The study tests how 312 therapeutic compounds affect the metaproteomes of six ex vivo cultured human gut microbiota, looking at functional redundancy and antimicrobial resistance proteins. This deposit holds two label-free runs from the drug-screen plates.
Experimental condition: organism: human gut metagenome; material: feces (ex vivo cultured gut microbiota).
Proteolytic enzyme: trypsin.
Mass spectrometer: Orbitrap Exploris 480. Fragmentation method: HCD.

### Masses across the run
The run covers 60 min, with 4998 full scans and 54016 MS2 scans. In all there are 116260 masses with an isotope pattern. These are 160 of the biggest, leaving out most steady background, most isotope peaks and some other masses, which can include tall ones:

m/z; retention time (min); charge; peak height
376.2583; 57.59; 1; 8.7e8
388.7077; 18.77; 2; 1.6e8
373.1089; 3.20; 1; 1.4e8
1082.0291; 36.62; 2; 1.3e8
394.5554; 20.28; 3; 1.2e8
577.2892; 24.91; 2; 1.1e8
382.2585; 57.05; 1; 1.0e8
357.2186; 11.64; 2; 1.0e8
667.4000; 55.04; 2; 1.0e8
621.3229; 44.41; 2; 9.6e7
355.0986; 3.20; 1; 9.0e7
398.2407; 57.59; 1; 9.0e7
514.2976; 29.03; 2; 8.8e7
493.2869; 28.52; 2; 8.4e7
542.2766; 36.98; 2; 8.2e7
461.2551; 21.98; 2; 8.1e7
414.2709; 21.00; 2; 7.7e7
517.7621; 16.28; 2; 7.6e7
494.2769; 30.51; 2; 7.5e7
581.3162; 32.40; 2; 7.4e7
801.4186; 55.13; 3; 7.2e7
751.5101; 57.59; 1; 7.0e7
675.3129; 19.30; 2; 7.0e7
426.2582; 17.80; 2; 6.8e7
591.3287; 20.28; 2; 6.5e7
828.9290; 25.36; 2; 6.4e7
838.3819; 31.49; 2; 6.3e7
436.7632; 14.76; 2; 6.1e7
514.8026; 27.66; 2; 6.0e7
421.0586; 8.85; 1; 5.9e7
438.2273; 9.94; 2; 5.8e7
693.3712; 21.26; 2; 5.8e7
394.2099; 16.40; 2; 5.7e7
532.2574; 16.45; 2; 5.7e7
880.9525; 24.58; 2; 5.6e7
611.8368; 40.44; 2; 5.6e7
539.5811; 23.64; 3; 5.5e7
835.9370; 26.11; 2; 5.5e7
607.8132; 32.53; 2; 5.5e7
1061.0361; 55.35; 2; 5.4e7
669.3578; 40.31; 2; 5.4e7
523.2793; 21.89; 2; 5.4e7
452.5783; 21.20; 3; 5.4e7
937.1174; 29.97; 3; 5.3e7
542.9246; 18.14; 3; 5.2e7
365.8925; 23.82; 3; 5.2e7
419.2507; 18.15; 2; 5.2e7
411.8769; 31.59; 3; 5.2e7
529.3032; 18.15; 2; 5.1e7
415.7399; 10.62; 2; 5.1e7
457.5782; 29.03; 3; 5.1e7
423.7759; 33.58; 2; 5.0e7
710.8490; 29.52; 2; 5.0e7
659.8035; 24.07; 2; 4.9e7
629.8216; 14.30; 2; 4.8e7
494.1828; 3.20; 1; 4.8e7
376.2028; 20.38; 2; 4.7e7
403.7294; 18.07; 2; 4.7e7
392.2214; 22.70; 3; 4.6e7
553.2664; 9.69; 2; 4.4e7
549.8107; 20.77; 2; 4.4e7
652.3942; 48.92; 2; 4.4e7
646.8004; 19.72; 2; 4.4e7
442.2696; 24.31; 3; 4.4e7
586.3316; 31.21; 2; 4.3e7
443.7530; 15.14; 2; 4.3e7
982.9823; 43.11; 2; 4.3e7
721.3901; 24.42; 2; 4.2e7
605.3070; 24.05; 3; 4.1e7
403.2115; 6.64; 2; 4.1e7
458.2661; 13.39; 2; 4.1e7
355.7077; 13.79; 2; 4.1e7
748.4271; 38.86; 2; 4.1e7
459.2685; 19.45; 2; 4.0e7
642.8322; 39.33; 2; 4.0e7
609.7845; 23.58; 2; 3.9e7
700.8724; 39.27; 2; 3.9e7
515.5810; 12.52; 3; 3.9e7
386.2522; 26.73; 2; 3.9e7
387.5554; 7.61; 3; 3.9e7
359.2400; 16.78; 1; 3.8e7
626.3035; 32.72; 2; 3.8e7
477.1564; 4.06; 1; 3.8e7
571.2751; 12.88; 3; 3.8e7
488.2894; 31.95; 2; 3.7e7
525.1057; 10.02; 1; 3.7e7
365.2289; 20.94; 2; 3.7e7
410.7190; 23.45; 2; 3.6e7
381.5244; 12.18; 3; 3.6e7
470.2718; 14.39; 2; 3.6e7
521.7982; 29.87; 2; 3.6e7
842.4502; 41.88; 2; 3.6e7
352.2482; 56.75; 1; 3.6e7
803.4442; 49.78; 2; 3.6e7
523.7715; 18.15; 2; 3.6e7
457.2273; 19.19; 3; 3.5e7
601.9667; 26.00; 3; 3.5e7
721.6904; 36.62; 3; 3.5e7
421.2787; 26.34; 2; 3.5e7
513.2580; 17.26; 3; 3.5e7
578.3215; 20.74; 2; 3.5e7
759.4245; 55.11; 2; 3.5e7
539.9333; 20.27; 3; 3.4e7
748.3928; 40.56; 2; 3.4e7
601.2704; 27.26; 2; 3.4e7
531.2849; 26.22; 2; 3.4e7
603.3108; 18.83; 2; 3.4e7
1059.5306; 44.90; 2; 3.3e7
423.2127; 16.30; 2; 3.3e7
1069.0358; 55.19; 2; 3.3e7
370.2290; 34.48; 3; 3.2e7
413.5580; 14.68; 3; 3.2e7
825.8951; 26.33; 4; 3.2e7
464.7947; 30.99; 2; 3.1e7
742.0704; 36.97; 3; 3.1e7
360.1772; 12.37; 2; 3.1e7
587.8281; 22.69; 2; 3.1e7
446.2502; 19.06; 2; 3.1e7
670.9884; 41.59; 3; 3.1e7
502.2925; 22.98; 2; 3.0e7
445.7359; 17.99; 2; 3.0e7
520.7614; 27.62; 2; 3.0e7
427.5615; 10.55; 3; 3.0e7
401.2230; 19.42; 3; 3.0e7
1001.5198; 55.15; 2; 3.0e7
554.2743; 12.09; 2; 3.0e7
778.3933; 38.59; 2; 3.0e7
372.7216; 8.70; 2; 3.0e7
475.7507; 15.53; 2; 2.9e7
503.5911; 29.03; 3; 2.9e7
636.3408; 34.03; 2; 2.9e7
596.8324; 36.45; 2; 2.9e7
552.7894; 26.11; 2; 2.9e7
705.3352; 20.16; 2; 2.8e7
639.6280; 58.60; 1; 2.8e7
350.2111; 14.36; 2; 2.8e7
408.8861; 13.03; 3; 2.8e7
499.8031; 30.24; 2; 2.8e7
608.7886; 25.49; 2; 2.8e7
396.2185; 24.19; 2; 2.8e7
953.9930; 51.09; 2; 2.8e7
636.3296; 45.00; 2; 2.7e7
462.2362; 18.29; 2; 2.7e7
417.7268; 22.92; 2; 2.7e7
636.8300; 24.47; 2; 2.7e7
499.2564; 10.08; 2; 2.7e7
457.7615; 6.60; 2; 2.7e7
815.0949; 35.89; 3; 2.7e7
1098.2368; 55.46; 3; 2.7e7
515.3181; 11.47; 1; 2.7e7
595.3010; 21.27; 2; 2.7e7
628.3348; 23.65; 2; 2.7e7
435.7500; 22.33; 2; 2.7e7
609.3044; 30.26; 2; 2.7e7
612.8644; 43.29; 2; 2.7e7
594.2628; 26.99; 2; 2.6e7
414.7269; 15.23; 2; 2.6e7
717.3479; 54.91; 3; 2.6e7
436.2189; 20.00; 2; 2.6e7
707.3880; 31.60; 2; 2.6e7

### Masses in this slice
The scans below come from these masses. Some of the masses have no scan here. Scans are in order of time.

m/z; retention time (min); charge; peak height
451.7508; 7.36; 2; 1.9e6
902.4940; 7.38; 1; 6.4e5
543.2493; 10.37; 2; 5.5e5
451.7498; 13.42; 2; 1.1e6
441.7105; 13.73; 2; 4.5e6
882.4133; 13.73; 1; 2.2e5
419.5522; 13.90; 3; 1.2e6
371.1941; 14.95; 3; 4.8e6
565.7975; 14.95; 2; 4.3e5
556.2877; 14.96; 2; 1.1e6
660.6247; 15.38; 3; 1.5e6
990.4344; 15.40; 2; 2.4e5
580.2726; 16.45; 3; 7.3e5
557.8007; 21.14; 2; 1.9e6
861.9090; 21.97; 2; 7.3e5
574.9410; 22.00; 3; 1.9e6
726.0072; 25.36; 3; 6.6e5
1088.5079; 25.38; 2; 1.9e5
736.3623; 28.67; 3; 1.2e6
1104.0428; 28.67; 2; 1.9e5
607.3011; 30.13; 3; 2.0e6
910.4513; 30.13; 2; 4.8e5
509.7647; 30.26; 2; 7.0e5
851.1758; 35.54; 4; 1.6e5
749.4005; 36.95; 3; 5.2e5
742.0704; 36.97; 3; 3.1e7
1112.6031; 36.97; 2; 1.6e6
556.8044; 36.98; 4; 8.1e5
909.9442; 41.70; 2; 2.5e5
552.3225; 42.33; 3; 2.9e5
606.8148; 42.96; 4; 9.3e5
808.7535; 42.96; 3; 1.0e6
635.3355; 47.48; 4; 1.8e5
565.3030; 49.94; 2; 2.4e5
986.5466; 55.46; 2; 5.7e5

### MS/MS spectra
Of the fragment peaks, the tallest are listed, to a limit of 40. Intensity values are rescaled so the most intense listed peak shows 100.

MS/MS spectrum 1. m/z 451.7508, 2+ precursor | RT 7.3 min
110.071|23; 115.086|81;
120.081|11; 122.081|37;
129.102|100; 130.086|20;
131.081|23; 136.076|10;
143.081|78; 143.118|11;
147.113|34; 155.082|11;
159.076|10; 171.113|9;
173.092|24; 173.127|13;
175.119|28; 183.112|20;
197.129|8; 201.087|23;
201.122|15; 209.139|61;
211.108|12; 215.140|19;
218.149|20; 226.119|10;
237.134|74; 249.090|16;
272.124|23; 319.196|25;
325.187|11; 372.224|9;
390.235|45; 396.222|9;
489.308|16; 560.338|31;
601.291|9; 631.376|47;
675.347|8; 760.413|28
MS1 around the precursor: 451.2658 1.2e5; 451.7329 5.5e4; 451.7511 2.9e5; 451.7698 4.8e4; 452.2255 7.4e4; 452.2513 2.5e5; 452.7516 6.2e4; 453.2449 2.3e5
Ions assigned: 147.113: y1, 218.149: y2, 319.196: y3, 390.235: y4, 489.308: y5, 560.338: y6, 631.376: y7, 760.413: y8, 143.081: b2, 272.124: b3, 129.102: y1-H2O, 130.086: y1-NH3, 201.122: y2-NH3, 372.224: y4-H2O, 115.086: a2, 143.118: int. AV-CO, 155.082: int. AT-H2O, 171.113: int. AV, 173.092: int. AT, 201.087: int. AE
Top hit: AAEAAVATAK
Posterior probability: 99%

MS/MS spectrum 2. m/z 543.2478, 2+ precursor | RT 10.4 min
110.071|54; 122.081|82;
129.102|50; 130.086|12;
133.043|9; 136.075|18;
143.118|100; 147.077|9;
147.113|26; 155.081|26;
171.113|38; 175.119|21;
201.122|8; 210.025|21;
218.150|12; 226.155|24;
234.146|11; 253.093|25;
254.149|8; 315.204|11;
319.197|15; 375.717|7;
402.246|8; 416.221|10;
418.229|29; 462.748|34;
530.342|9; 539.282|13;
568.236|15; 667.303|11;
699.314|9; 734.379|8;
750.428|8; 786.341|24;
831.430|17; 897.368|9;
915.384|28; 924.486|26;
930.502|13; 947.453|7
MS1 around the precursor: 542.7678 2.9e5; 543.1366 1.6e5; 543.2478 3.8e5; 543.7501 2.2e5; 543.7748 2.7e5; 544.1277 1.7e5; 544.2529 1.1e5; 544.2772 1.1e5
Ions assigned: 147.113: y1, 218.150: y2, 319.197: y3, 539.282: y5, 699.314: y6, 786.341: y7, 915.384: y8, 171.113: b2, 129.102: y1-H2O, 130.086: y1-NH3, 201.122: y2-NH3, 897.368: y8-H2O, 143.118: a2, 133.043: Imm-C(cam), 136.075: Imm-Y
Top hit: AVESC(+57.02)GYTAK
Posterior probability: 99%

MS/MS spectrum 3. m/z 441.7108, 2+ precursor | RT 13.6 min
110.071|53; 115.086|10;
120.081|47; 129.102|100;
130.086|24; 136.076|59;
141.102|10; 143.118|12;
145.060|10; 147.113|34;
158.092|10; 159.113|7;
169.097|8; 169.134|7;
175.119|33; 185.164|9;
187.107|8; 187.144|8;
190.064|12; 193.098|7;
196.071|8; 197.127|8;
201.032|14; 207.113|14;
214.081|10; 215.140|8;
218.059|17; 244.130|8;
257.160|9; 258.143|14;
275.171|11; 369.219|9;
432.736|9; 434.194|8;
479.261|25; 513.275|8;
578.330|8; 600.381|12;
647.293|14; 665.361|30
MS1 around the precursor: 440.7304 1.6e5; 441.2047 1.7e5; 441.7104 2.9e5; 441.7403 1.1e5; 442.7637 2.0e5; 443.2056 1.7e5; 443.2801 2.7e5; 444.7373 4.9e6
Ions assigned: 147.113: y1, 275.171: y2, 479.261: y4, 578.330: y5, 665.361: y6, 218.059: b2, 129.102: y1-H2O, 130.086: y1-NH3, 257.160: y2-H2O, 258.143: y2-NH3, 190.064: a2, 244.130: int. SVG, 120.081: Imm-F
Top hit: GC(+57.02)SVGFQK
Posterior probability: 99%

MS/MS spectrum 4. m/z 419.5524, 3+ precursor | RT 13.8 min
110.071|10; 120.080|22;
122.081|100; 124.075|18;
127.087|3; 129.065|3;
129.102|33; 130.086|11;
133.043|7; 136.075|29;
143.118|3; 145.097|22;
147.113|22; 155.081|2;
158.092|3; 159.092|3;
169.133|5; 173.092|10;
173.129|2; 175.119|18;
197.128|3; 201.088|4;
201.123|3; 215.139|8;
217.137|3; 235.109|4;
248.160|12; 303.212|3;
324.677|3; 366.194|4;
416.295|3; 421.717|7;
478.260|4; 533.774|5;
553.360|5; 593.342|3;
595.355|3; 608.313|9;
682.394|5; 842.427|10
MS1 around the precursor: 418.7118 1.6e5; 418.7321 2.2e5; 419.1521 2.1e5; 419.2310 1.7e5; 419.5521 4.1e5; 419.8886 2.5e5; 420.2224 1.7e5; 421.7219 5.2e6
Ions assigned: 175.119: y1, 303.212: y2, 416.295: y3, 553.360: y4, 682.394: y5, 842.427: y6, 421.717: y6(2+), 478.260: y7(2+), 173.092: b2, 158.092: y1-NH3, 533.774: y8-H2O(2+), 155.081: b2-H2O, 145.097: a2, 110.071: Imm-H, 133.043: Imm-C(cam)
Top hit: TAEIC(+57.02)EHLKR
Posterior probability: 99%

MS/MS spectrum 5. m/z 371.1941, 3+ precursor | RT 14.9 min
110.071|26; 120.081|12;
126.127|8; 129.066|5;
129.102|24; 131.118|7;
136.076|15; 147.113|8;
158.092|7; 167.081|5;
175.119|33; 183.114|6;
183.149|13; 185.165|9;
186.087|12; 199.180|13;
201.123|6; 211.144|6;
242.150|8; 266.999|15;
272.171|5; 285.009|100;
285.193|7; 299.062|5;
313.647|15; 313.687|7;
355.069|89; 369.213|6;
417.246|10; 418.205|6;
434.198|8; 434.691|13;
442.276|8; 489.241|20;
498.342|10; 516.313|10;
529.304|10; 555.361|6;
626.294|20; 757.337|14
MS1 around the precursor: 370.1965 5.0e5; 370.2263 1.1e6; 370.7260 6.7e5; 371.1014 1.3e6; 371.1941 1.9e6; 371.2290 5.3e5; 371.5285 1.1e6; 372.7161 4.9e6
Ions assigned: 175.119: y1, 418.205: y3, 489.241: y4, 626.294: y5, 757.337: y6, 158.092: y1-NH3, 434.198: y7-H2O(2+), 434.691: y7-NH3(2+), 199.180: a2, 110.071: Imm-H
Top hit: LLQMHANER
Posterior probability: 99%

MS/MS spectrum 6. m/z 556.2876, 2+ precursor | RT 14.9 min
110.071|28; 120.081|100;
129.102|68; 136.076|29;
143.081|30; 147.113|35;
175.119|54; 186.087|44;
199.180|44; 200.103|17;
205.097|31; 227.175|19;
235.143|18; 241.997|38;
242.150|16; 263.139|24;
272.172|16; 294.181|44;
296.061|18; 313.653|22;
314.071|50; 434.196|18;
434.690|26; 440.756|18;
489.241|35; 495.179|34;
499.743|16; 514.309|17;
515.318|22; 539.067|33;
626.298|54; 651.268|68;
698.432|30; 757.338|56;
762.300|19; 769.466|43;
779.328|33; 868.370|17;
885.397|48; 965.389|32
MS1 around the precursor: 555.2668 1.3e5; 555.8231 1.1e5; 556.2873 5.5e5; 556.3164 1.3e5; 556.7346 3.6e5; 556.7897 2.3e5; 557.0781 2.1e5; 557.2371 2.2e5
The same neutral mass as scan 5, in a different charge state and at about the same time. Shared peaks include scan 5's y1, y4, y5 and y6.
Ions assigned: 175.119: y1, 489.241: y4, 626.298: y5, 313.653: y5(2+), 757.338: y6, 885.397: y7, 499.743: y8(2+), 227.175: b2, 868.370: y7-NH3, 434.196: y7-H2O(2+), 434.690: y7-NH3(2+), 199.180: a2, 110.071: Imm-H
Top hit: LLQMHANER
Posterior probability: 99%
Another precursor seems to contribute: FGEQGVC(+57.02)C(+57.02)R [z=2] - 205.097: b2, 495.179: y3, 651.268: y5, 779.328: y6, 965.389: y8

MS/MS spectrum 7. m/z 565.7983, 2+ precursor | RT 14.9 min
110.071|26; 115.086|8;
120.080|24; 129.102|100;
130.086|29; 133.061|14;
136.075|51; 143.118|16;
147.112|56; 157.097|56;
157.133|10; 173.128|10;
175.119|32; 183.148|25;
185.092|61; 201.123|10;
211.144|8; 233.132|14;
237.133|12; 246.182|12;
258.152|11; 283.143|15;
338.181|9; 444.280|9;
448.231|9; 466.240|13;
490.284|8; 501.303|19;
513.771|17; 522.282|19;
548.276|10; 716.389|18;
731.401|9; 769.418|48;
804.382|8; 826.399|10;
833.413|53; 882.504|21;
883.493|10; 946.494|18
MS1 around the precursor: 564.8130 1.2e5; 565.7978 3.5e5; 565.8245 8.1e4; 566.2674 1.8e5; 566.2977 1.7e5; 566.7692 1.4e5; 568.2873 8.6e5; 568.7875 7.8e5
Ions assigned: 147.112: y1, 246.182: y2, 444.280: y4, 501.303: y5, 833.413: y8, 946.494: y9, 522.282: y10(2+), 185.092: b2, 129.102: y1-H2O, 130.086: y1-NH3, 769.418: y8-CH4SO, 882.504: y9-CH4SO, 490.284: y10-CH4SO(2+), 513.771: y10-NH3(2+), 157.097: a2
Top hit: SPIGM(+15.99)QGPTVK
Posterior probability: 99%

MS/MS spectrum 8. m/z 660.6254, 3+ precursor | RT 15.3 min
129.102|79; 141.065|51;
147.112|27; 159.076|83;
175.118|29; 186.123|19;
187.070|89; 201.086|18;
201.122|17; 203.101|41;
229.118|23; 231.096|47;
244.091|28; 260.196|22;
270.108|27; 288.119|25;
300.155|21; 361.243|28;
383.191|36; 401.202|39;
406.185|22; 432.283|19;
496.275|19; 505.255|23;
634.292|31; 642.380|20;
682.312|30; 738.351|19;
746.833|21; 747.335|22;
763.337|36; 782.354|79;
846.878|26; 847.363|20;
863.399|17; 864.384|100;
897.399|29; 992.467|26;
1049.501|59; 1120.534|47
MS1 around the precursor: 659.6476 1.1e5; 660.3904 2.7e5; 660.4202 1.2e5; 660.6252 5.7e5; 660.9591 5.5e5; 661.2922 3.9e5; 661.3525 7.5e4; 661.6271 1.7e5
Ions assigned: 175.118: y1, 406.185: y3, 505.255: y4, 634.292: y5, 763.337: y6, 864.384: y7, 992.467: y8, 1049.501: y9, 1120.534: y10, 682.312: y12(2+), 746.833: y13(2+), 782.354: y14(2+), 846.878: y15(2+), 897.399: y16(2+), 187.070: b2, 288.119: b3, 847.363: y7-NH3, 270.108: b3-H2O, 159.076: a2, 186.123: int. GK, 201.086: int. EA, 201.122: int. EV-CO, 203.101: int. ET-CO, 229.118: int. EV, 231.096: int. ET, 244.091: int. EN, 747.335: y13(2+) isotope
Top hit: GETEAENEAGKTEEVC(+57.02)AR
Posterior probability: 99%

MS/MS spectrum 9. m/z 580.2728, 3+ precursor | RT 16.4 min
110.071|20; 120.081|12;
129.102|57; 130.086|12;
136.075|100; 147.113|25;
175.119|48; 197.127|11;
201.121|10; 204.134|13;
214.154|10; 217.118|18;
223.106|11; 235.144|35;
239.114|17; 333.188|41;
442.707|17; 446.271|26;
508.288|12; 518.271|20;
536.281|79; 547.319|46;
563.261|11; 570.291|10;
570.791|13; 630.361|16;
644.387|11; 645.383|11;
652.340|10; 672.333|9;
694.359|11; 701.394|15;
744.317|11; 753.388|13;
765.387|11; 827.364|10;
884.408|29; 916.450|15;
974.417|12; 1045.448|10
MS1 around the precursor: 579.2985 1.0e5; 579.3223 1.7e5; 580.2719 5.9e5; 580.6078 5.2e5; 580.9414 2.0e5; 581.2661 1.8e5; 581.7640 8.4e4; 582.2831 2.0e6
Ions assigned: 175.119: y1, 333.188: y3, 446.271: y4, 547.319: y5, 694.359: y6, 765.387: y7, 974.417: b8, 1045.448: b9, 701.394: y7-CH4SO, 827.364: b7-H2O, 235.144: a2, 201.121: int. VT, 239.114: int. TH, 110.071: Imm-H, 136.075: Imm-Y
Top hit: YVTHDQTEAM(+15.99)TLGTR
Posterior probability: 99%

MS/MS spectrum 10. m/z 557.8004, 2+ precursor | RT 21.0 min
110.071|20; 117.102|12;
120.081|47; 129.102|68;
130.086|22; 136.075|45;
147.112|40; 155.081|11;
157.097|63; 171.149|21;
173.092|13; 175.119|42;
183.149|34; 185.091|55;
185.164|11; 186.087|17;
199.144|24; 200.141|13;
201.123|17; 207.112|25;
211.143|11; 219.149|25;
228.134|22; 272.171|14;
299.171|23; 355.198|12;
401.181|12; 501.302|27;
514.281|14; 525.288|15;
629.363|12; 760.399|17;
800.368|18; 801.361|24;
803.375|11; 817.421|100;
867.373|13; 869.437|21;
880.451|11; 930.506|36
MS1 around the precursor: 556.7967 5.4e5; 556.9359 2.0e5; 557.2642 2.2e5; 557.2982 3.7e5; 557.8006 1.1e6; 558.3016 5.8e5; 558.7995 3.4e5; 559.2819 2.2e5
Compared with scan 7, the neutral mass is about 16.00 Da lighter. The peaks in common include scan 7's b2, y1 and y5. Moved by the same mass, divided by the ion's charge: scan 7's y8 to 817.421, y9 to 930.506, y10(2+) to 514.281.
Ions assigned: 147.112: y1, 501.302: y5, 629.363: y6, 760.399: y7, 817.421: y8, 930.506: y9, 514.281: y10(2+), 185.091: b2, 355.198: b4, 129.102: y1-H2O, 130.086: y1-NH3, 157.097: a2
Top hit: SPIGMQGPTVK
Posterior probability: 99%

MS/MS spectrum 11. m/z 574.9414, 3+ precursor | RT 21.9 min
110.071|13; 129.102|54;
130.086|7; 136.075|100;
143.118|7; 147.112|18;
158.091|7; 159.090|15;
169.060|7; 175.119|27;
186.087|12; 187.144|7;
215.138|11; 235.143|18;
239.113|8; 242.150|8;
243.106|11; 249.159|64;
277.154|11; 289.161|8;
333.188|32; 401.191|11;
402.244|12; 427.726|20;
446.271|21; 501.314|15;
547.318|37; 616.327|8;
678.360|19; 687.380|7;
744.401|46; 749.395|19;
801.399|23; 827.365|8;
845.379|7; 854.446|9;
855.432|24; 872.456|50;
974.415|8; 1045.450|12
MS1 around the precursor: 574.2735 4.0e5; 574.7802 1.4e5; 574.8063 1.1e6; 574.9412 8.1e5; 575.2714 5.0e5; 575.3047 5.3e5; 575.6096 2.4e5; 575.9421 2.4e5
Relative to scan 9, this peptide measures about 15.99 Da lighter. Shared peaks include scan 9's b8, b9, y1, y3, y4 and y5. Moved by the same mass: scan 9's y6 to 678.360, y7 to 749.395.
Ions assigned: 175.119: y1, 333.188: y3, 446.271: y4, 547.318: y5, 678.360: y6, 749.395: y7, 845.379: b7, 974.415: b8, 1045.450: b9, 158.091: y1-NH3, 827.365: b7-H2O, 235.143: a2, 187.144: int. TL-CO, 215.138: int. TL, 239.113: int. TH, 110.071: Imm-H, 136.075: Imm-Y
Top hit: YVTHDQTEAMTLGTR
Posterior probability: 99%

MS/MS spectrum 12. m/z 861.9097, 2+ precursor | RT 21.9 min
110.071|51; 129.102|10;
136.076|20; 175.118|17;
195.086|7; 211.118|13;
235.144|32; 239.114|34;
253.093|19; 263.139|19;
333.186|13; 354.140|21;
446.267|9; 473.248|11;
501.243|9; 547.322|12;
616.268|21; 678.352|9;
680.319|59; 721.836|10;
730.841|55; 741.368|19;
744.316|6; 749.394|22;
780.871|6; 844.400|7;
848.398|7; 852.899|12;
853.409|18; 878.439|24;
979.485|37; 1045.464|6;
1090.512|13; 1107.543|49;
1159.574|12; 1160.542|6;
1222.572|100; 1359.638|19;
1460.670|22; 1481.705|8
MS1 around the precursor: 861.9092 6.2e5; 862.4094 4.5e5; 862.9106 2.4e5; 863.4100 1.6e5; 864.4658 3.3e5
The same neutral mass as scan 11, in a different charge state and at about the same time. Recurring here: scan 11's b9, y1, y3, y4, y5, y6 and y7.
Ions assigned: 175.118: y1, 333.186: y3, 446.267: y4, 547.322: y5, 678.352: y6, 749.394: y7, 878.439: y8, 979.485: y9, 1107.543: y10, 1222.572: y11, 1359.638: y12, 680.319: y12(2+), 1460.670: y13, 730.841: y13(2+), 263.139: b2, 501.243: b4, 616.268: b5, 1045.464: b9, 1090.512: y10-NH3, 721.836: y13-H2O(2+), 235.144: a2, 473.248: a4, 852.899: prec-H2O(2+), 211.118: int. TH-CO, 239.114: int. TH, 253.093: int. HD, 354.140: int. THD, 110.071: Imm-H, 136.076: Imm-Y
Top hit: YVTHDQTEAMTLGTR
Posterior probability: 99%

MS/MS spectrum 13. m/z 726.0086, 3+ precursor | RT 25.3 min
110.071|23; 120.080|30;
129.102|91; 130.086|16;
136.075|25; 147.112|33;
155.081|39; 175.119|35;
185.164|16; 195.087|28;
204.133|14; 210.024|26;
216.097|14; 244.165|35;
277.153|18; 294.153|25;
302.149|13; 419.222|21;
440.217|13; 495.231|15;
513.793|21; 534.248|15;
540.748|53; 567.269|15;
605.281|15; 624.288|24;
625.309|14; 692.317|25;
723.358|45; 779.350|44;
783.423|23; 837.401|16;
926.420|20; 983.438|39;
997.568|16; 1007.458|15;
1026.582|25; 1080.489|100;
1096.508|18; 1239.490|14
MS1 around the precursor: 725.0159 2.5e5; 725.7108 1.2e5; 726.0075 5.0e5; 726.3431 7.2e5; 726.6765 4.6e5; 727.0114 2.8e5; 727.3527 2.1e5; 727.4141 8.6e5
Ions assigned: 147.112: y1, 204.133: y2, 419.222: y4, 534.248: y5, 605.281: y6, 692.317: y7, 779.350: y8, 926.420: y9, 983.438: y10, 1080.489: y11, 540.748: y11(2+), 195.087: b2, 294.153: b3, 567.269: b5, 624.288: b6, 723.358: b7, 837.401: b8, 1096.508: b11, 129.102: y1-H2O, 130.086: y1-NH3, 1007.458: b10-H2O, 155.081: int. PG, 216.097: int. NT, 302.149: int. PGF, 110.071: Imm-H, 120.080: Imm-F
Top hit: GHVLC(+57.02)GVNTSAPGFSSADSQGK
Posterior probability: 99%

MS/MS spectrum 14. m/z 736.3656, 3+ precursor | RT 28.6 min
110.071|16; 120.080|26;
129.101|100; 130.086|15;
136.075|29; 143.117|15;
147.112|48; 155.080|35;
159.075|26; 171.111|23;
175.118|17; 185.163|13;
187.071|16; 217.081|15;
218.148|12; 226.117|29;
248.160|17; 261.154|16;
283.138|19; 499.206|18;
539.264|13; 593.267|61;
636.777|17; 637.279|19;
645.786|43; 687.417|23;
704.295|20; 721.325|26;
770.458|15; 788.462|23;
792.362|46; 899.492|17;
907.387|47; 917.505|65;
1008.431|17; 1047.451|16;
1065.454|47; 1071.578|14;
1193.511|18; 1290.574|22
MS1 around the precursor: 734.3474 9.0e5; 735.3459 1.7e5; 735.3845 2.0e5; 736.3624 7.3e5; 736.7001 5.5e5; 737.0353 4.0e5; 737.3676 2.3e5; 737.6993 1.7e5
Ions assigned: 147.112: y1, 248.160: y2, 593.267: y5, 721.325: y6, 792.362: y7, 907.387: y8, 1008.431: y9, 1065.454: y10, 1193.511: y12, 1290.574: y13, 645.786: y13(2+), 687.417: b7, 788.462: b8, 917.505: b9, 1071.578: b11, 129.101: y1-H2O, 130.086: y1-NH3, 704.295: y6-NH3, 1047.451: y10-H2O, 636.777: y13-H2O(2+), 637.279: y13-NH3(2+), 770.458: b8-H2O, 899.492: b9-H2O, 143.117: int. IG-CO, 155.080: int. PG, 159.075: int. GT, 171.111: int. IG, 187.071: int. DA, 217.081: int. TD, 226.117: int. PGA, 283.138: int. PGAG, 120.080: Imm-F
Top hit: KIGAFGLTEPGAGTDAQGC(+57.02)QTK
Posterior probability: 99%

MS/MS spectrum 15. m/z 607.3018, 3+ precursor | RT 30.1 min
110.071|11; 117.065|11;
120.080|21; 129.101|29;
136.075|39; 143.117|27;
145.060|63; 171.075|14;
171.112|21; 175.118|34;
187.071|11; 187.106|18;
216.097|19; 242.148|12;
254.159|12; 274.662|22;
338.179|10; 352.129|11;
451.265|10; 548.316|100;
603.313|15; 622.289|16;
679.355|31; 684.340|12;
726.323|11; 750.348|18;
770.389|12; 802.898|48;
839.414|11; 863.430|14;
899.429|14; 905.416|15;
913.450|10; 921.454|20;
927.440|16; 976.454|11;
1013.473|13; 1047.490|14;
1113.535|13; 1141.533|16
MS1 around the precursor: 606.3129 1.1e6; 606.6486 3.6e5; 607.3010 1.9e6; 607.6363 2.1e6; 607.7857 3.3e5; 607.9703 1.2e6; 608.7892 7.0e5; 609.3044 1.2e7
Ions assigned: 175.118: y1, 338.179: y2, 451.265: y3, 548.316: y4, 274.662: y4(2+), 679.355: y5, 921.454: y8, 802.898: y14(2+), 145.060: b2, 216.097: b3, 770.389: b8, 899.429: b9, 1013.473: b11, 1141.533: b12, 117.065: a2, 1113.535: a12, 187.071: int. EG, 254.159: int. PR, 684.340: int. PRPGFE, 120.080: Imm-F, 136.075: Imm-Y
Top hit: SGAPRPGFEGGQMPLYR
Posterior probability: 99%

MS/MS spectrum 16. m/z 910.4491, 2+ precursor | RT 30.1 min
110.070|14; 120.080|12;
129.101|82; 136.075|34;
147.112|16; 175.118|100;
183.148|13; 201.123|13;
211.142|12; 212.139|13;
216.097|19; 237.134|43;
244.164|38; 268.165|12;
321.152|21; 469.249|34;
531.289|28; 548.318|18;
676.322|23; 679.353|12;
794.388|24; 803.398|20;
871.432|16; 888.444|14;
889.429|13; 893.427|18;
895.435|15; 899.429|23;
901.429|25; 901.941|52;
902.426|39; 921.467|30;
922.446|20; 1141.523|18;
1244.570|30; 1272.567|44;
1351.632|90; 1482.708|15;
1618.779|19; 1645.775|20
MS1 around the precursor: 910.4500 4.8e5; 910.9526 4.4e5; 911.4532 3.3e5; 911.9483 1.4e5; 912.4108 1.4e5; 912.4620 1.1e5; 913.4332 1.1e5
Same neutral mass as scan 15, in a different charge state and at about the same time. Shared peaks include that scan's b3, b9, b12, y1, y4, y5 and y8.
Ions assigned: 175.118: y1, 548.318: y4, 679.353: y5, 921.467: y8, 1351.632: y12, 676.322: y12(2+), 216.097: b3, 469.249: b5, 899.429: b9, 1141.523: b12, 1272.567: b13, 1482.708: b15, 1645.775: b16, 321.152: y2-NH3, 531.289: y4-NH3, 794.388: y14-NH3(2+), 871.432: a9, 1244.570: a13, 901.429: prec-H2O(2+), 901.941: prec-NH3(2+), 183.148: int. PL-CO, 211.142: int. PL, 120.080: Imm-F, 136.075: Imm-Y
Top hit: SGAPRPGFEGGQMPLYR
Posterior probability: 90%

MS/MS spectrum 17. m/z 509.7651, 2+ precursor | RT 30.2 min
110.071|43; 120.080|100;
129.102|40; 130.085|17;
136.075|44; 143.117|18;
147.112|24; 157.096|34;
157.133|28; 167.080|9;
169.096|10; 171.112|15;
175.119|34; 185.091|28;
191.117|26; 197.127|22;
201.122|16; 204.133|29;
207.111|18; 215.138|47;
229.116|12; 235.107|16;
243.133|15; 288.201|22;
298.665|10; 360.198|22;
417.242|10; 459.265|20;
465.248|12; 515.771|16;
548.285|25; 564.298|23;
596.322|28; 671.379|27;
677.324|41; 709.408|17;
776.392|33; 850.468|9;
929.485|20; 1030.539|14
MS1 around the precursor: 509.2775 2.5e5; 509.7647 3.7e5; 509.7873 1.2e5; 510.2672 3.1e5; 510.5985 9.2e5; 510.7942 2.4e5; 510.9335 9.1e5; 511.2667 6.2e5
Ions assigned: 175.119: y1, 288.201: y2, 417.242: y3, 548.285: y4, 677.324: y5, 776.392: y6, 243.133: b2, 215.138: a2
Top hit: ELVEMEIR
Posterior probability: 99%

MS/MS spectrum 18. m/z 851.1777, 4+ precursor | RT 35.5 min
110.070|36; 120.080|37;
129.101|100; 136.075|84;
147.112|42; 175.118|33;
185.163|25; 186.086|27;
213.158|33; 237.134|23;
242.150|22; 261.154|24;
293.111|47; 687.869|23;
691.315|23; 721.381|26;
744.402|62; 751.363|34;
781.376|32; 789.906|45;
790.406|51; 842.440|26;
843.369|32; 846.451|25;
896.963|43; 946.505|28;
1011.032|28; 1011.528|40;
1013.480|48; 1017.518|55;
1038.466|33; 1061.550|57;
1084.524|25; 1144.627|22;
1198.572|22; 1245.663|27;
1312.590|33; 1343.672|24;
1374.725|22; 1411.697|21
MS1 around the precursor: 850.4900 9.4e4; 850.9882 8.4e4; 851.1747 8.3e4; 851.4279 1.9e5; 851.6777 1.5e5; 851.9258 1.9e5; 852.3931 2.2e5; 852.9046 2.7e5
Ions assigned: 147.112: y1, 261.154: y2, 721.381: y13(2+), 789.906: y14(2+), 846.451: y15(2+), 896.963: y16(2+), 946.505: y17(2+), 1011.032: y18(2+), 1061.550: y19(2+), 781.376: b7, 1038.466: b10, 691.315: b13(2+), 129.101: y1-H2O, 1084.524: y10-NH3, 110.070: Imm-H, 120.080: Imm-F, 790.406: y14(2+) isotope, 1011.528: y18(2+) isotope
Top hit: KSETFSTAADNQTEVTIHVLQGERPMAAQNK
Posterior probability: 90%

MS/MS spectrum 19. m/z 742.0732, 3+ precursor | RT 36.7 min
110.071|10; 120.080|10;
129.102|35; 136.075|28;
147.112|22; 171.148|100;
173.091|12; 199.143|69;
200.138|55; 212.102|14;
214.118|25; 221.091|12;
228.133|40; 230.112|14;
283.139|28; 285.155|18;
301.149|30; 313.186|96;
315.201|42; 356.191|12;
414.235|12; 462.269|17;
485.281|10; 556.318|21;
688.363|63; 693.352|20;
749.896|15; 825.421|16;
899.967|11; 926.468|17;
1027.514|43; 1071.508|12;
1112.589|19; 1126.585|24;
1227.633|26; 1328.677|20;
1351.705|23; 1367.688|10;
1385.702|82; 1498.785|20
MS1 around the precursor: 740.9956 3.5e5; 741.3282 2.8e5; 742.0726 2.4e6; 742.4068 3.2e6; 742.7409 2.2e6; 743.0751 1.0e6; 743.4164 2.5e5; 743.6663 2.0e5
Ions assigned: 147.112: y1, 315.201: y3, 462.269: y4, 688.363: y6, 825.421: y7, 926.468: y8, 1027.514: y9, 1126.585: y10, 1227.633: y11, 1328.677: y12, 1385.702: y13, 693.352: y13(2+), 1498.785: y14, 749.896: y14(2+), 899.967: y18(2+), 199.143: b2, 313.186: b3, 129.102: y1-H2O, 200.138: y2-H2O, 1367.688: y13-H2O, 171.148: a2, 173.091: int. AT, 212.102: int. GAT-H2O, 214.118: int. VN, 228.133: int. NL, 230.112: int. GAT, 285.155: int. NLG, 301.149: int. GATA, 356.191: int. NLGA, 110.071: Imm-H, 120.080: Imm-F
Top hit: VVNLGATAIGTTVTTHPEFPAK
Posterior probability: 99%
Another precursor seems to contribute: YGAGAVLLKPAAPGTGMIAGGPVR [z=3] - 221.091: b2, 485.281: y5, 556.318: y6, 1112.589: y12, 1351.705: y15

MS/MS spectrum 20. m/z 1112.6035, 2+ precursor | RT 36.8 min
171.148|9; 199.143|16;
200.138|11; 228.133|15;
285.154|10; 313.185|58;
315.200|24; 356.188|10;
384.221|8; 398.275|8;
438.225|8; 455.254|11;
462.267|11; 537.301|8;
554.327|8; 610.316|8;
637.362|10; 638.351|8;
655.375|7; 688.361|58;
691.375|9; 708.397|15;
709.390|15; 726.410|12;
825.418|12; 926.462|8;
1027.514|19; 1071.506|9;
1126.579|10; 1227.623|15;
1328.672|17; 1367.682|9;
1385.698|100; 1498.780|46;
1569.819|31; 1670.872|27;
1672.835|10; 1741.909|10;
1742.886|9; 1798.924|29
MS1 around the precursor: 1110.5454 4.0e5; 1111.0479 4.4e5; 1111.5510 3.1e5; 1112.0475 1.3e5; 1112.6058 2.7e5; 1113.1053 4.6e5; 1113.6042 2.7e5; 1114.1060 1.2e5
The same neutral mass as scan 19, at another charge and at about the same time. Shared peaks include scan 19's y7, y8, y9, y10, y11, y12, y13 and y14.
Ions assigned: 315.200: y3, 462.267: y4, 688.361: y6, 825.418: y7, 926.462: y8, 1027.514: y9, 1126.579: y10, 1227.623: y11, 1328.672: y12, 1385.698: y13, 1498.780: y14, 1569.819: y15, 1670.872: y16, 1741.909: y17, 1798.924: y18, 199.143: b2, 313.185: b3, 554.327: b6, 655.375: b7, 726.410: b8, 200.138: y2-H2O, 1367.682: y13-H2O, 537.301: b6-NH3, 637.362: b7-H2O, 638.351: b7-NH3, 708.397: b8-H2O, 709.390: b8-NH3, 171.148: a2, 228.133: int. NL, 285.154: int. NLG, 356.188: int. NLGA, 384.221: int. VNLG
Top hit: VVNLGATAIGTTVTTHPEFPAK
Posterior probability: 99%

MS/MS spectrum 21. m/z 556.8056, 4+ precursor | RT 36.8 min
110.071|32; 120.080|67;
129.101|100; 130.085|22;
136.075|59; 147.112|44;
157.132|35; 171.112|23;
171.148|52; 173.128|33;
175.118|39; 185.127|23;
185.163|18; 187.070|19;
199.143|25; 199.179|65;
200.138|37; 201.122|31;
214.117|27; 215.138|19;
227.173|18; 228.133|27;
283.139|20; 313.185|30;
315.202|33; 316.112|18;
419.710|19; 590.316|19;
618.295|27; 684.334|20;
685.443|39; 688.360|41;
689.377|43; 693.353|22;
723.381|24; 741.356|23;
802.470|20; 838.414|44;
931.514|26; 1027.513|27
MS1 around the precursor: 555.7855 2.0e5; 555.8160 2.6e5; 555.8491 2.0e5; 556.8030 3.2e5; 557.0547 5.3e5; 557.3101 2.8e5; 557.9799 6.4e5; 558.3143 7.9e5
Same neutral mass as scan 20, at another charge and at about the same time. Recurring here: scan 20's b2, b3, y3, y6 and y9.
Ions assigned: 147.112: y1, 315.202: y3, 688.360: y6, 1027.513: y9, 693.353: y13(2+), 199.143: b2, 313.185: b3, 129.101: y1-H2O, 130.085: y1-NH3, 200.138: y2-H2O, 201.122: y2-NH3, 171.148: a2, 110.071: Imm-H, 120.080: Imm-F
Top hit: VVNLGATAIGTTVTTHPEFPAK
Posterior probability: 90%

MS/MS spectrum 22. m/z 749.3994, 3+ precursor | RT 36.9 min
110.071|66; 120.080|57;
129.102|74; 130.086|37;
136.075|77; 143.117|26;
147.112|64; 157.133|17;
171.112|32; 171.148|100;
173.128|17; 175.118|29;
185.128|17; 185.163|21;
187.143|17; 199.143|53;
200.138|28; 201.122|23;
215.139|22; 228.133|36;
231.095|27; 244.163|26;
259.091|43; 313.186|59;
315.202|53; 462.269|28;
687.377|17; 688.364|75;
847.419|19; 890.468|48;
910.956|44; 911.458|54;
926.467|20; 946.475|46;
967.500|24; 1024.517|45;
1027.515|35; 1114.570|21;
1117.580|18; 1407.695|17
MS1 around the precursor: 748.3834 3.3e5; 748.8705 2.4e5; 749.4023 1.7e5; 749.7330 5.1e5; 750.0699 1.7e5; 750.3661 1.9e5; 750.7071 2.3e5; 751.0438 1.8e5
Ions assigned: no ion series assigned
Top hit: not identified

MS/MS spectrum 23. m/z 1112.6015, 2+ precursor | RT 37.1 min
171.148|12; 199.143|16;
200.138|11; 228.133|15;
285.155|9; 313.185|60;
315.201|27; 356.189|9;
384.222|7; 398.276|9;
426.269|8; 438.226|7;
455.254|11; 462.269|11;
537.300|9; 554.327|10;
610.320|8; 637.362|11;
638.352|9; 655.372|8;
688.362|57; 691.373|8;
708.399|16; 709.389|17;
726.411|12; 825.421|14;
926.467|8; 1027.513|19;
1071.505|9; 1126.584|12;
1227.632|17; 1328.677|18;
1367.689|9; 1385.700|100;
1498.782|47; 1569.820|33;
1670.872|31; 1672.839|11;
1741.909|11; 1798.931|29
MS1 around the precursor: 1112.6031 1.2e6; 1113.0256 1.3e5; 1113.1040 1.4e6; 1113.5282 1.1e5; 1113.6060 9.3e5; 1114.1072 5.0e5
The same precursor as scan 20 and at about the same time. The peaks in common include scan 20's y11, y12, y13, y14, y15, y16, y17 and y18.
Ions assigned: 315.201: y3, 462.269: y4, 688.362: y6, 825.421: y7, 926.467: y8, 1027.513: y9, 1126.584: y10, 1227.632: y11, 1328.677: y12, 1385.700: y13, 1498.782: y14, 1569.820: y15, 1670.872: y16, 1741.909: y17, 1798.931: y18, 199.143: b2, 313.185: b3, 426.269: b4, 554.327: b6, 655.372: b7, 726.411: b8, 200.138: y2-H2O, 1367.689: y13-H2O, 537.300: b6-NH3, 637.362: b7-H2O, 638.352: b7-NH3, 708.399: b8-H2O, 709.389: b8-NH3, 171.148: a2, 398.276: a4, 228.133: int. NL, 285.155: int. NLG, 356.189: int. NLGA, 384.222: int. VNLG
Top hit: VVNLGATAIGTTVTTHPEFPAK
Posterior probability: 99%

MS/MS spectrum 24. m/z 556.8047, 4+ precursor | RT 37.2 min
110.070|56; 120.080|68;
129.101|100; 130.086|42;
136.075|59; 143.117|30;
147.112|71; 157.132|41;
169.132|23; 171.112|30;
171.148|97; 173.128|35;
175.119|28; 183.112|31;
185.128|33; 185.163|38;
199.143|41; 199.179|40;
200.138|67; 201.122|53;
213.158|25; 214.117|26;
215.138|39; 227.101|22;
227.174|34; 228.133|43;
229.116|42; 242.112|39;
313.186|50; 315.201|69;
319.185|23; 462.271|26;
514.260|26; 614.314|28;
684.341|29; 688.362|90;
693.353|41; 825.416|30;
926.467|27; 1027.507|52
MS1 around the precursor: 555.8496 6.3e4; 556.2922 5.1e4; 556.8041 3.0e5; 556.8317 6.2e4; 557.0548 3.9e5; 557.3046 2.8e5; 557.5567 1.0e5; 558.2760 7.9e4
Same neutral mass as scan 23, in a different charge state and at about the same time. Recurring here: scan 23's b2, b3, y3, y4, y6, y7, y8 and y9.
Ions assigned: 147.112: y1, 315.201: y3, 462.271: y4, 688.362: y6, 825.416: y7, 926.467: y8, 1027.507: y9, 514.260: y9(2+), 614.314: y11(2+), 693.353: y13(2+), 199.143: b2, 313.186: b3, 129.101: y1-H2O, 130.086: y1-NH3, 200.138: y2-H2O, 201.122: y2-NH3, 684.341: y13-H2O(2+), 171.148: a2, 143.117: int. LG-CO, 157.132: int. AI-CO, 171.112: int. LG, 185.128: int. AI, 214.117: int. VN, 227.101: int. PE, 228.133: int. NL, 110.070: Imm-H, 120.080: Imm-F
Top hit: VVNLGATAIGTTVTTHPEFPAK
Posterior probability: 99%

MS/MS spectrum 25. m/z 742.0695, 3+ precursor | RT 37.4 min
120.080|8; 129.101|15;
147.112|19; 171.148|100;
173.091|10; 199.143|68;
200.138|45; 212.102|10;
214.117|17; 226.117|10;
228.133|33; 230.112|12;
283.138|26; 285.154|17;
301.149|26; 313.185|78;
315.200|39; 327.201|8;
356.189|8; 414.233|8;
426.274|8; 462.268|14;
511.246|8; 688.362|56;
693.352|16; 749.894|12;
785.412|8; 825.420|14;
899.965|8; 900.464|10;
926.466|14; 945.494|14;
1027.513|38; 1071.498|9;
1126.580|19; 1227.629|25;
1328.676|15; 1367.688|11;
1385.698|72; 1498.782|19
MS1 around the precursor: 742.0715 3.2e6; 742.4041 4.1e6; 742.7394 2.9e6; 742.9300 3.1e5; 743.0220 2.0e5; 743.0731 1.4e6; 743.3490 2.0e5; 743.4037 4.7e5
The same neutral mass as scan 23, at another charge and at about the same time. Recurring here: that scan's y7, y8, y9, y10, y11, y12, y13 and y14.
Ions assigned: 147.112: y1, 315.200: y3, 462.268: y4, 688.362: y6, 825.420: y7, 926.466: y8, 1027.513: y9, 1126.580: y10, 1227.629: y11, 1328.676: y12, 1385.698: y13, 693.352: y13(2+), 1498.782: y14, 749.894: y14(2+), 785.412: y15(2+), 899.965: y18(2+), 199.143: b2, 313.185: b3, 129.101: y1-H2O, 200.138: y2-H2O, 1367.688: y13-H2O, 171.148: a2, 173.091: int. AT, 212.102: int. GAT-H2O, 214.117: int. VN, 228.133: int. NL, 230.112: int. GAT, 285.154: int. NLG, 301.149: int. GATA, 327.201: int. VNL, 356.189: int. NLGA, 120.080: Imm-F, 900.464: y18(2+) isotope
Top hit: VVNLGATAIGTTVTTHPEFPAK
Posterior probability: 99%

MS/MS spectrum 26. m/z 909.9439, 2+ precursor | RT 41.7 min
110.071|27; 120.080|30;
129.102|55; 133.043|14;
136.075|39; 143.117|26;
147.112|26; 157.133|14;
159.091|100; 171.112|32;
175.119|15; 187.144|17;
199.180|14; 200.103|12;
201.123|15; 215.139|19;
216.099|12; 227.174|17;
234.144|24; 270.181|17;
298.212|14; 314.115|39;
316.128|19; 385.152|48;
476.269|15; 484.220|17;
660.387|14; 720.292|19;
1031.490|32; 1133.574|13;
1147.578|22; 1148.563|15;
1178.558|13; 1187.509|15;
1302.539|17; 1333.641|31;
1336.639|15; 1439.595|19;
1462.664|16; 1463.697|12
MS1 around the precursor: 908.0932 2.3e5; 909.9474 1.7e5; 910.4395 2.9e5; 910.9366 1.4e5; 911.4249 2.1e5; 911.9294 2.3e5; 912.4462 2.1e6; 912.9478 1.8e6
Ions assigned: 147.112: y1, 234.144: y2, 476.269: y4, 660.387: y6, 1147.578: y11, 1333.641: y13, 171.112: b2, 129.102: y1-H2O, 143.117: a2, 298.212: int. ALI, 159.091: Imm-W
Top hit: AVWEGEGTDVDALIESK
Posterior probability: 99%

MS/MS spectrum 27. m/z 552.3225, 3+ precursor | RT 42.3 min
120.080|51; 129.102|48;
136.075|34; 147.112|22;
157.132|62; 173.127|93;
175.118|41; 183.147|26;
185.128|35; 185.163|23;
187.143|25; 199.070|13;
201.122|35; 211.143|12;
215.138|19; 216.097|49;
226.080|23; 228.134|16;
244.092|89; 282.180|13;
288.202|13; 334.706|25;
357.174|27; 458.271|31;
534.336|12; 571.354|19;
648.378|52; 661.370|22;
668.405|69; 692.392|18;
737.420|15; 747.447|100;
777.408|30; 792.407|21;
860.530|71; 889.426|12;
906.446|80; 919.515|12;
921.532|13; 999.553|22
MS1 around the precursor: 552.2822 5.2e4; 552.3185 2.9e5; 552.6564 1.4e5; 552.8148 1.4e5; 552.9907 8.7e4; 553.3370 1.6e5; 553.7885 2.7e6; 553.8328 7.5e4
Ions assigned: 175.118: y1, 458.271: y4, 571.354: y5, 668.405: y6, 334.706: y6(2+), 215.138: b2, 777.408: b7, 692.392: b13(2+), 860.530: y8-H2O, 187.143: a2, 120.080: Imm-F
Top hit: TLKTEFGPLPLSVPR
Posterior probability: 98%
Another precursor seems to contribute: NEIVNFVLR [z=2] - 244.092: b2, 288.202: y2, 357.174: b3, 534.336: y4, 648.378: y5, 747.447: y6

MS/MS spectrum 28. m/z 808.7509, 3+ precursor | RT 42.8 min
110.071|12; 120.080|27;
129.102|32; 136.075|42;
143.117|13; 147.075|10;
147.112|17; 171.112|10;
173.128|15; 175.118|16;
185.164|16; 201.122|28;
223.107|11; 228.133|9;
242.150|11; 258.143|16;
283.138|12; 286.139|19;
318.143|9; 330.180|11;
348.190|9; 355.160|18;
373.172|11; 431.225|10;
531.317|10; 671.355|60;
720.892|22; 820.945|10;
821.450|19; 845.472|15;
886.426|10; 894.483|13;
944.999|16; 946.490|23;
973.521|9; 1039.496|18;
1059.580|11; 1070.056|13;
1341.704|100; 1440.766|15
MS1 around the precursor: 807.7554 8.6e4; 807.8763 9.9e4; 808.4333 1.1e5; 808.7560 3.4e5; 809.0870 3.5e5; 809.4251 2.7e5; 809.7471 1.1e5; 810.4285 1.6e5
Ions assigned: 147.112: y1, 531.317: y4, 946.490: y8, 1059.580: y9, 1341.704: y12, 671.355: y12(2+), 1440.766: y13, 720.892: y13(2+), 820.945: y15(2+), 894.483: y16(2+), 944.999: y17(2+), 1070.056: y19(2+), 286.139: b3, 373.172: b4, 129.102: y1-H2O, 355.160: b4-H2O, 258.143: a3, 143.117: int. GI-CO, 171.112: int. GI, 173.128: int. IS-CO, 201.122: int. IS, 242.150: int. ALG, 283.138: int. PNA, 330.180: int. FSI-H2O, 348.190: int. FSI, 120.080: Imm-F, 136.075: Imm-Y, 821.450: y15(2+) isotope
Top hit: DGISYTFSIVPNALGKDDEVRK
Posterior probability: 99%

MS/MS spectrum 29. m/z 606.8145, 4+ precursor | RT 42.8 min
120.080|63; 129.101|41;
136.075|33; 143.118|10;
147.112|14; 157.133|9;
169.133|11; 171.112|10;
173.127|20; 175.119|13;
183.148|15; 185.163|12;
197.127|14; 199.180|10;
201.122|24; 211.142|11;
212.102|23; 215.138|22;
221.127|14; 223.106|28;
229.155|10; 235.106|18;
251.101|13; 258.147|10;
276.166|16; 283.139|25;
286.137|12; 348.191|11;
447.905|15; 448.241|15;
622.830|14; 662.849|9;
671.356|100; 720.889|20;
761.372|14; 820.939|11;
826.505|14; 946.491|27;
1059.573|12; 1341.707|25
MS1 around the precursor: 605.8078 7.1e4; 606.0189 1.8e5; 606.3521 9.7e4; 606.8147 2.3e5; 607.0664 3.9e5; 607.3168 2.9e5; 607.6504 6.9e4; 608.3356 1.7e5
Same neutral mass as scan 28, in a different charge state and at about the same time. Shared peaks include that scan's b3, y1, y8, y9, y12, y12(2+), y13(2+) and y15(2+).
Ions assigned: 147.112: y1, 761.372: y6, 946.491: y8, 1059.573: y9, 622.830: y11(2+), 1341.707: y12, 671.356: y12(2+), 447.905: y12(3+), 720.889: y13(2+), 820.939: y15(2+), 286.137: b3, 129.101: y1-H2O, 662.849: y12-NH3(2+), 258.147: a3, 143.118: int. GI-CO, 169.133: int. VP-CO, 171.112: int. GI, 173.127: int. IS-CO, 197.127: int. VP, 201.122: int. IS, 212.102: int. PN, 223.106: int. SY-CO, 235.106: int. FS, 251.101: int. SY, 283.139: int. PNA, 348.191: int. FSI, 120.080: Imm-F, 136.075: Imm-Y, 448.241: y12(3+) isotope
Top hit: DGISYTFSIVPNALGKDDEVRK
Posterior probability: 90%

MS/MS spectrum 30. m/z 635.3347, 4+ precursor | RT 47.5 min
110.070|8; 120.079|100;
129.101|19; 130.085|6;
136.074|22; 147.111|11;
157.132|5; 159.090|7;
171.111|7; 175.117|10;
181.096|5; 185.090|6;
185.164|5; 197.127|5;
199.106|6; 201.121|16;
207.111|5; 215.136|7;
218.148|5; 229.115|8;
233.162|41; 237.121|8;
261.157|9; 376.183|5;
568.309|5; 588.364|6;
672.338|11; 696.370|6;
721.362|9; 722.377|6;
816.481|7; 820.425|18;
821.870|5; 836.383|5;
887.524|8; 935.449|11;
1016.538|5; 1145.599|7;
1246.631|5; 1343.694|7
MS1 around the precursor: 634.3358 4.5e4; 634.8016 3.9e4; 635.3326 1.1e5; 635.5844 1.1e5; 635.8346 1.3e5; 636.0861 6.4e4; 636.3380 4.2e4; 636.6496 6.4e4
Ions assigned: 147.111: y1, 218.148: y2, 588.364: y5, 816.481: y7, 887.524: y8, 1016.538: y9, 1145.599: y10, 1246.631: y11, 1343.694: y12, 261.157: b2, 376.183: b3, 820.425: b7, 129.101: y1-H2O, 130.085: y1-NH3, 201.121: y2-NH3, 233.162: a2, 171.111: int. PT-CO, 181.096: int. PT-H2O, 197.127: int. VP, 199.106: int. PT, 229.115: int. LD, 721.362: int. PPLHEF, 110.070: Imm-H, 120.079: Imm-F
Top hit: FLDPPLHEFVPTEEADIEKLAK
Posterior probability: 99%

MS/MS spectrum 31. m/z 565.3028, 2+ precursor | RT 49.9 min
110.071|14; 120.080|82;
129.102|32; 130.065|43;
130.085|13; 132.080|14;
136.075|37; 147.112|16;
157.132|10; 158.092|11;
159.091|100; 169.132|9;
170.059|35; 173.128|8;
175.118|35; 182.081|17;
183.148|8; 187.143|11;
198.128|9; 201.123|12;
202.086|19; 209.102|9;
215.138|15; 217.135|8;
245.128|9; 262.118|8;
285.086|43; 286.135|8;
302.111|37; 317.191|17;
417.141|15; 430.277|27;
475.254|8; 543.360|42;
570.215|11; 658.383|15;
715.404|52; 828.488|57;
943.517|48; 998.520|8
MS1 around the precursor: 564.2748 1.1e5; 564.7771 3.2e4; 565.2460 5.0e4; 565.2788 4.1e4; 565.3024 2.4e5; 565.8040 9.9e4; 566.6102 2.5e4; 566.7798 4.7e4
Ions assigned: 175.118: y1, 317.191: y3, 430.277: y4, 543.360: y5, 658.383: y6, 715.404: y7, 828.488: y8, 943.517: y9, 302.111: b2, 158.092: y1-NH3, 159.091: Imm-W
Top hit: WDLGDIIAAR
Posterior probability: 99%

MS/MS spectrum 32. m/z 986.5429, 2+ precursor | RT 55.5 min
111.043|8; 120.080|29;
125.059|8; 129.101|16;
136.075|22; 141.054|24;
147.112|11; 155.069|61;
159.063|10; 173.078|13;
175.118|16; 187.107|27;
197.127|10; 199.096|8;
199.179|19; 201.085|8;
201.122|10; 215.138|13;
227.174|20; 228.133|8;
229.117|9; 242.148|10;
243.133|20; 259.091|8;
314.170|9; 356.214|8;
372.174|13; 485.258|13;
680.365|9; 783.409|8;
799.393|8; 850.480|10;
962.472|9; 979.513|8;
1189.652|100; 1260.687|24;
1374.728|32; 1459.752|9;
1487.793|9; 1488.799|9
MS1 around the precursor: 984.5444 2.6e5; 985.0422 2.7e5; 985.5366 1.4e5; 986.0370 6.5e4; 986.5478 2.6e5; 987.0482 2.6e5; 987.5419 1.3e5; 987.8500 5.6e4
Ions assigned: 175.118: y1, 680.365: y6, 850.480: y8, 979.513: y9, 1189.652: y11, 1260.687: y12, 1374.728: y13, 227.174: b2, 356.214: b3, 485.258: b4, 199.179: a2, 197.127: int. TL-H2O, 201.085: int. EA, 215.138: int. TL, 228.133: int. LN, 243.133: int. LE, 259.091: int. EE, 314.170: int. LEA, 372.174: int. LEE, 120.080: Imm-F
Top hit: LLEELNAPLEAVFSTLGR
Posterior probability: 99%

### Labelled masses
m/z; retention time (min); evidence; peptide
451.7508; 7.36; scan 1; AAEAAVATAK
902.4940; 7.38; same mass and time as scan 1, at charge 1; AAEAAVATAK
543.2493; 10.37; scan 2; AVESC(+57.02)GYTAK
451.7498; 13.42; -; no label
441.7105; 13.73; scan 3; GC(+57.02)SVGFQK
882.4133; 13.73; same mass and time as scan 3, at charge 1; GC(+57.02)SVGFQK
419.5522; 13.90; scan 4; TAEIC(+57.02)EHLKR
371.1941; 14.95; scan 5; LLQMHANER
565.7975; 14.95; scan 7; SPIGM(+15.99)QGPTVK
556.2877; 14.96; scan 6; LLQMHANER
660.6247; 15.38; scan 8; GETEAENEAGKTEEVC(+57.02)AR
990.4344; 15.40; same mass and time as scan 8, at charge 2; GETEAENEAGKTEEVC(+57.02)AR
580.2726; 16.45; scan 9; YVTHDQTEAM(+15.99)TLGTR
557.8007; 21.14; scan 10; SPIGMQGPTVK
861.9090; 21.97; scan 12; YVTHDQTEAMTLGTR
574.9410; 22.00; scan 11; YVTHDQTEAMTLGTR
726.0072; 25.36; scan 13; GHVLC(+57.02)GVNTSAPGFSSADSQGK
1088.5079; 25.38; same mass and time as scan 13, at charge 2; GHVLC(+57.02)GVNTSAPGFSSADSQGK
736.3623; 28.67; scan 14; KIGAFGLTEPGAGTDAQGC(+57.02)QTK
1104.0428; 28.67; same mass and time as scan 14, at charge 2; KIGAFGLTEPGAGTDAQGC(+57.02)QTK
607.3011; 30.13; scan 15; SGAPRPGFEGGQMPLYR
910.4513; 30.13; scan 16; SGAPRPGFEGGQMPLYR
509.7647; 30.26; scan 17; ELVEMEIR
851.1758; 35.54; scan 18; KSETFSTAADNQTEVTIHVLQGERPMAAQNK
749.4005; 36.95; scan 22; no label
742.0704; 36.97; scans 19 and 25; VVNLGATAIGTTVTTHPEFPAK
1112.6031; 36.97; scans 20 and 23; VVNLGATAIGTTVTTHPEFPAK
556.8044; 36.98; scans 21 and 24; VVNLGATAIGTTVTTHPEFPAK
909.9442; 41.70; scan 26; AVWEGEGTDVDALIESK
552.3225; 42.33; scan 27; TLKTEFGPLPLSVPR
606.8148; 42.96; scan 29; DGISYTFSIVPNALGKDDEVRK
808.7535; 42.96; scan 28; DGISYTFSIVPNALGKDDEVRK
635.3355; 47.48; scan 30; FLDPPLHEFVPTEEADIEKLAK
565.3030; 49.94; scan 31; WDLGDIIAAR
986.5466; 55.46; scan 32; LLEELNAPLEAVFSTLGR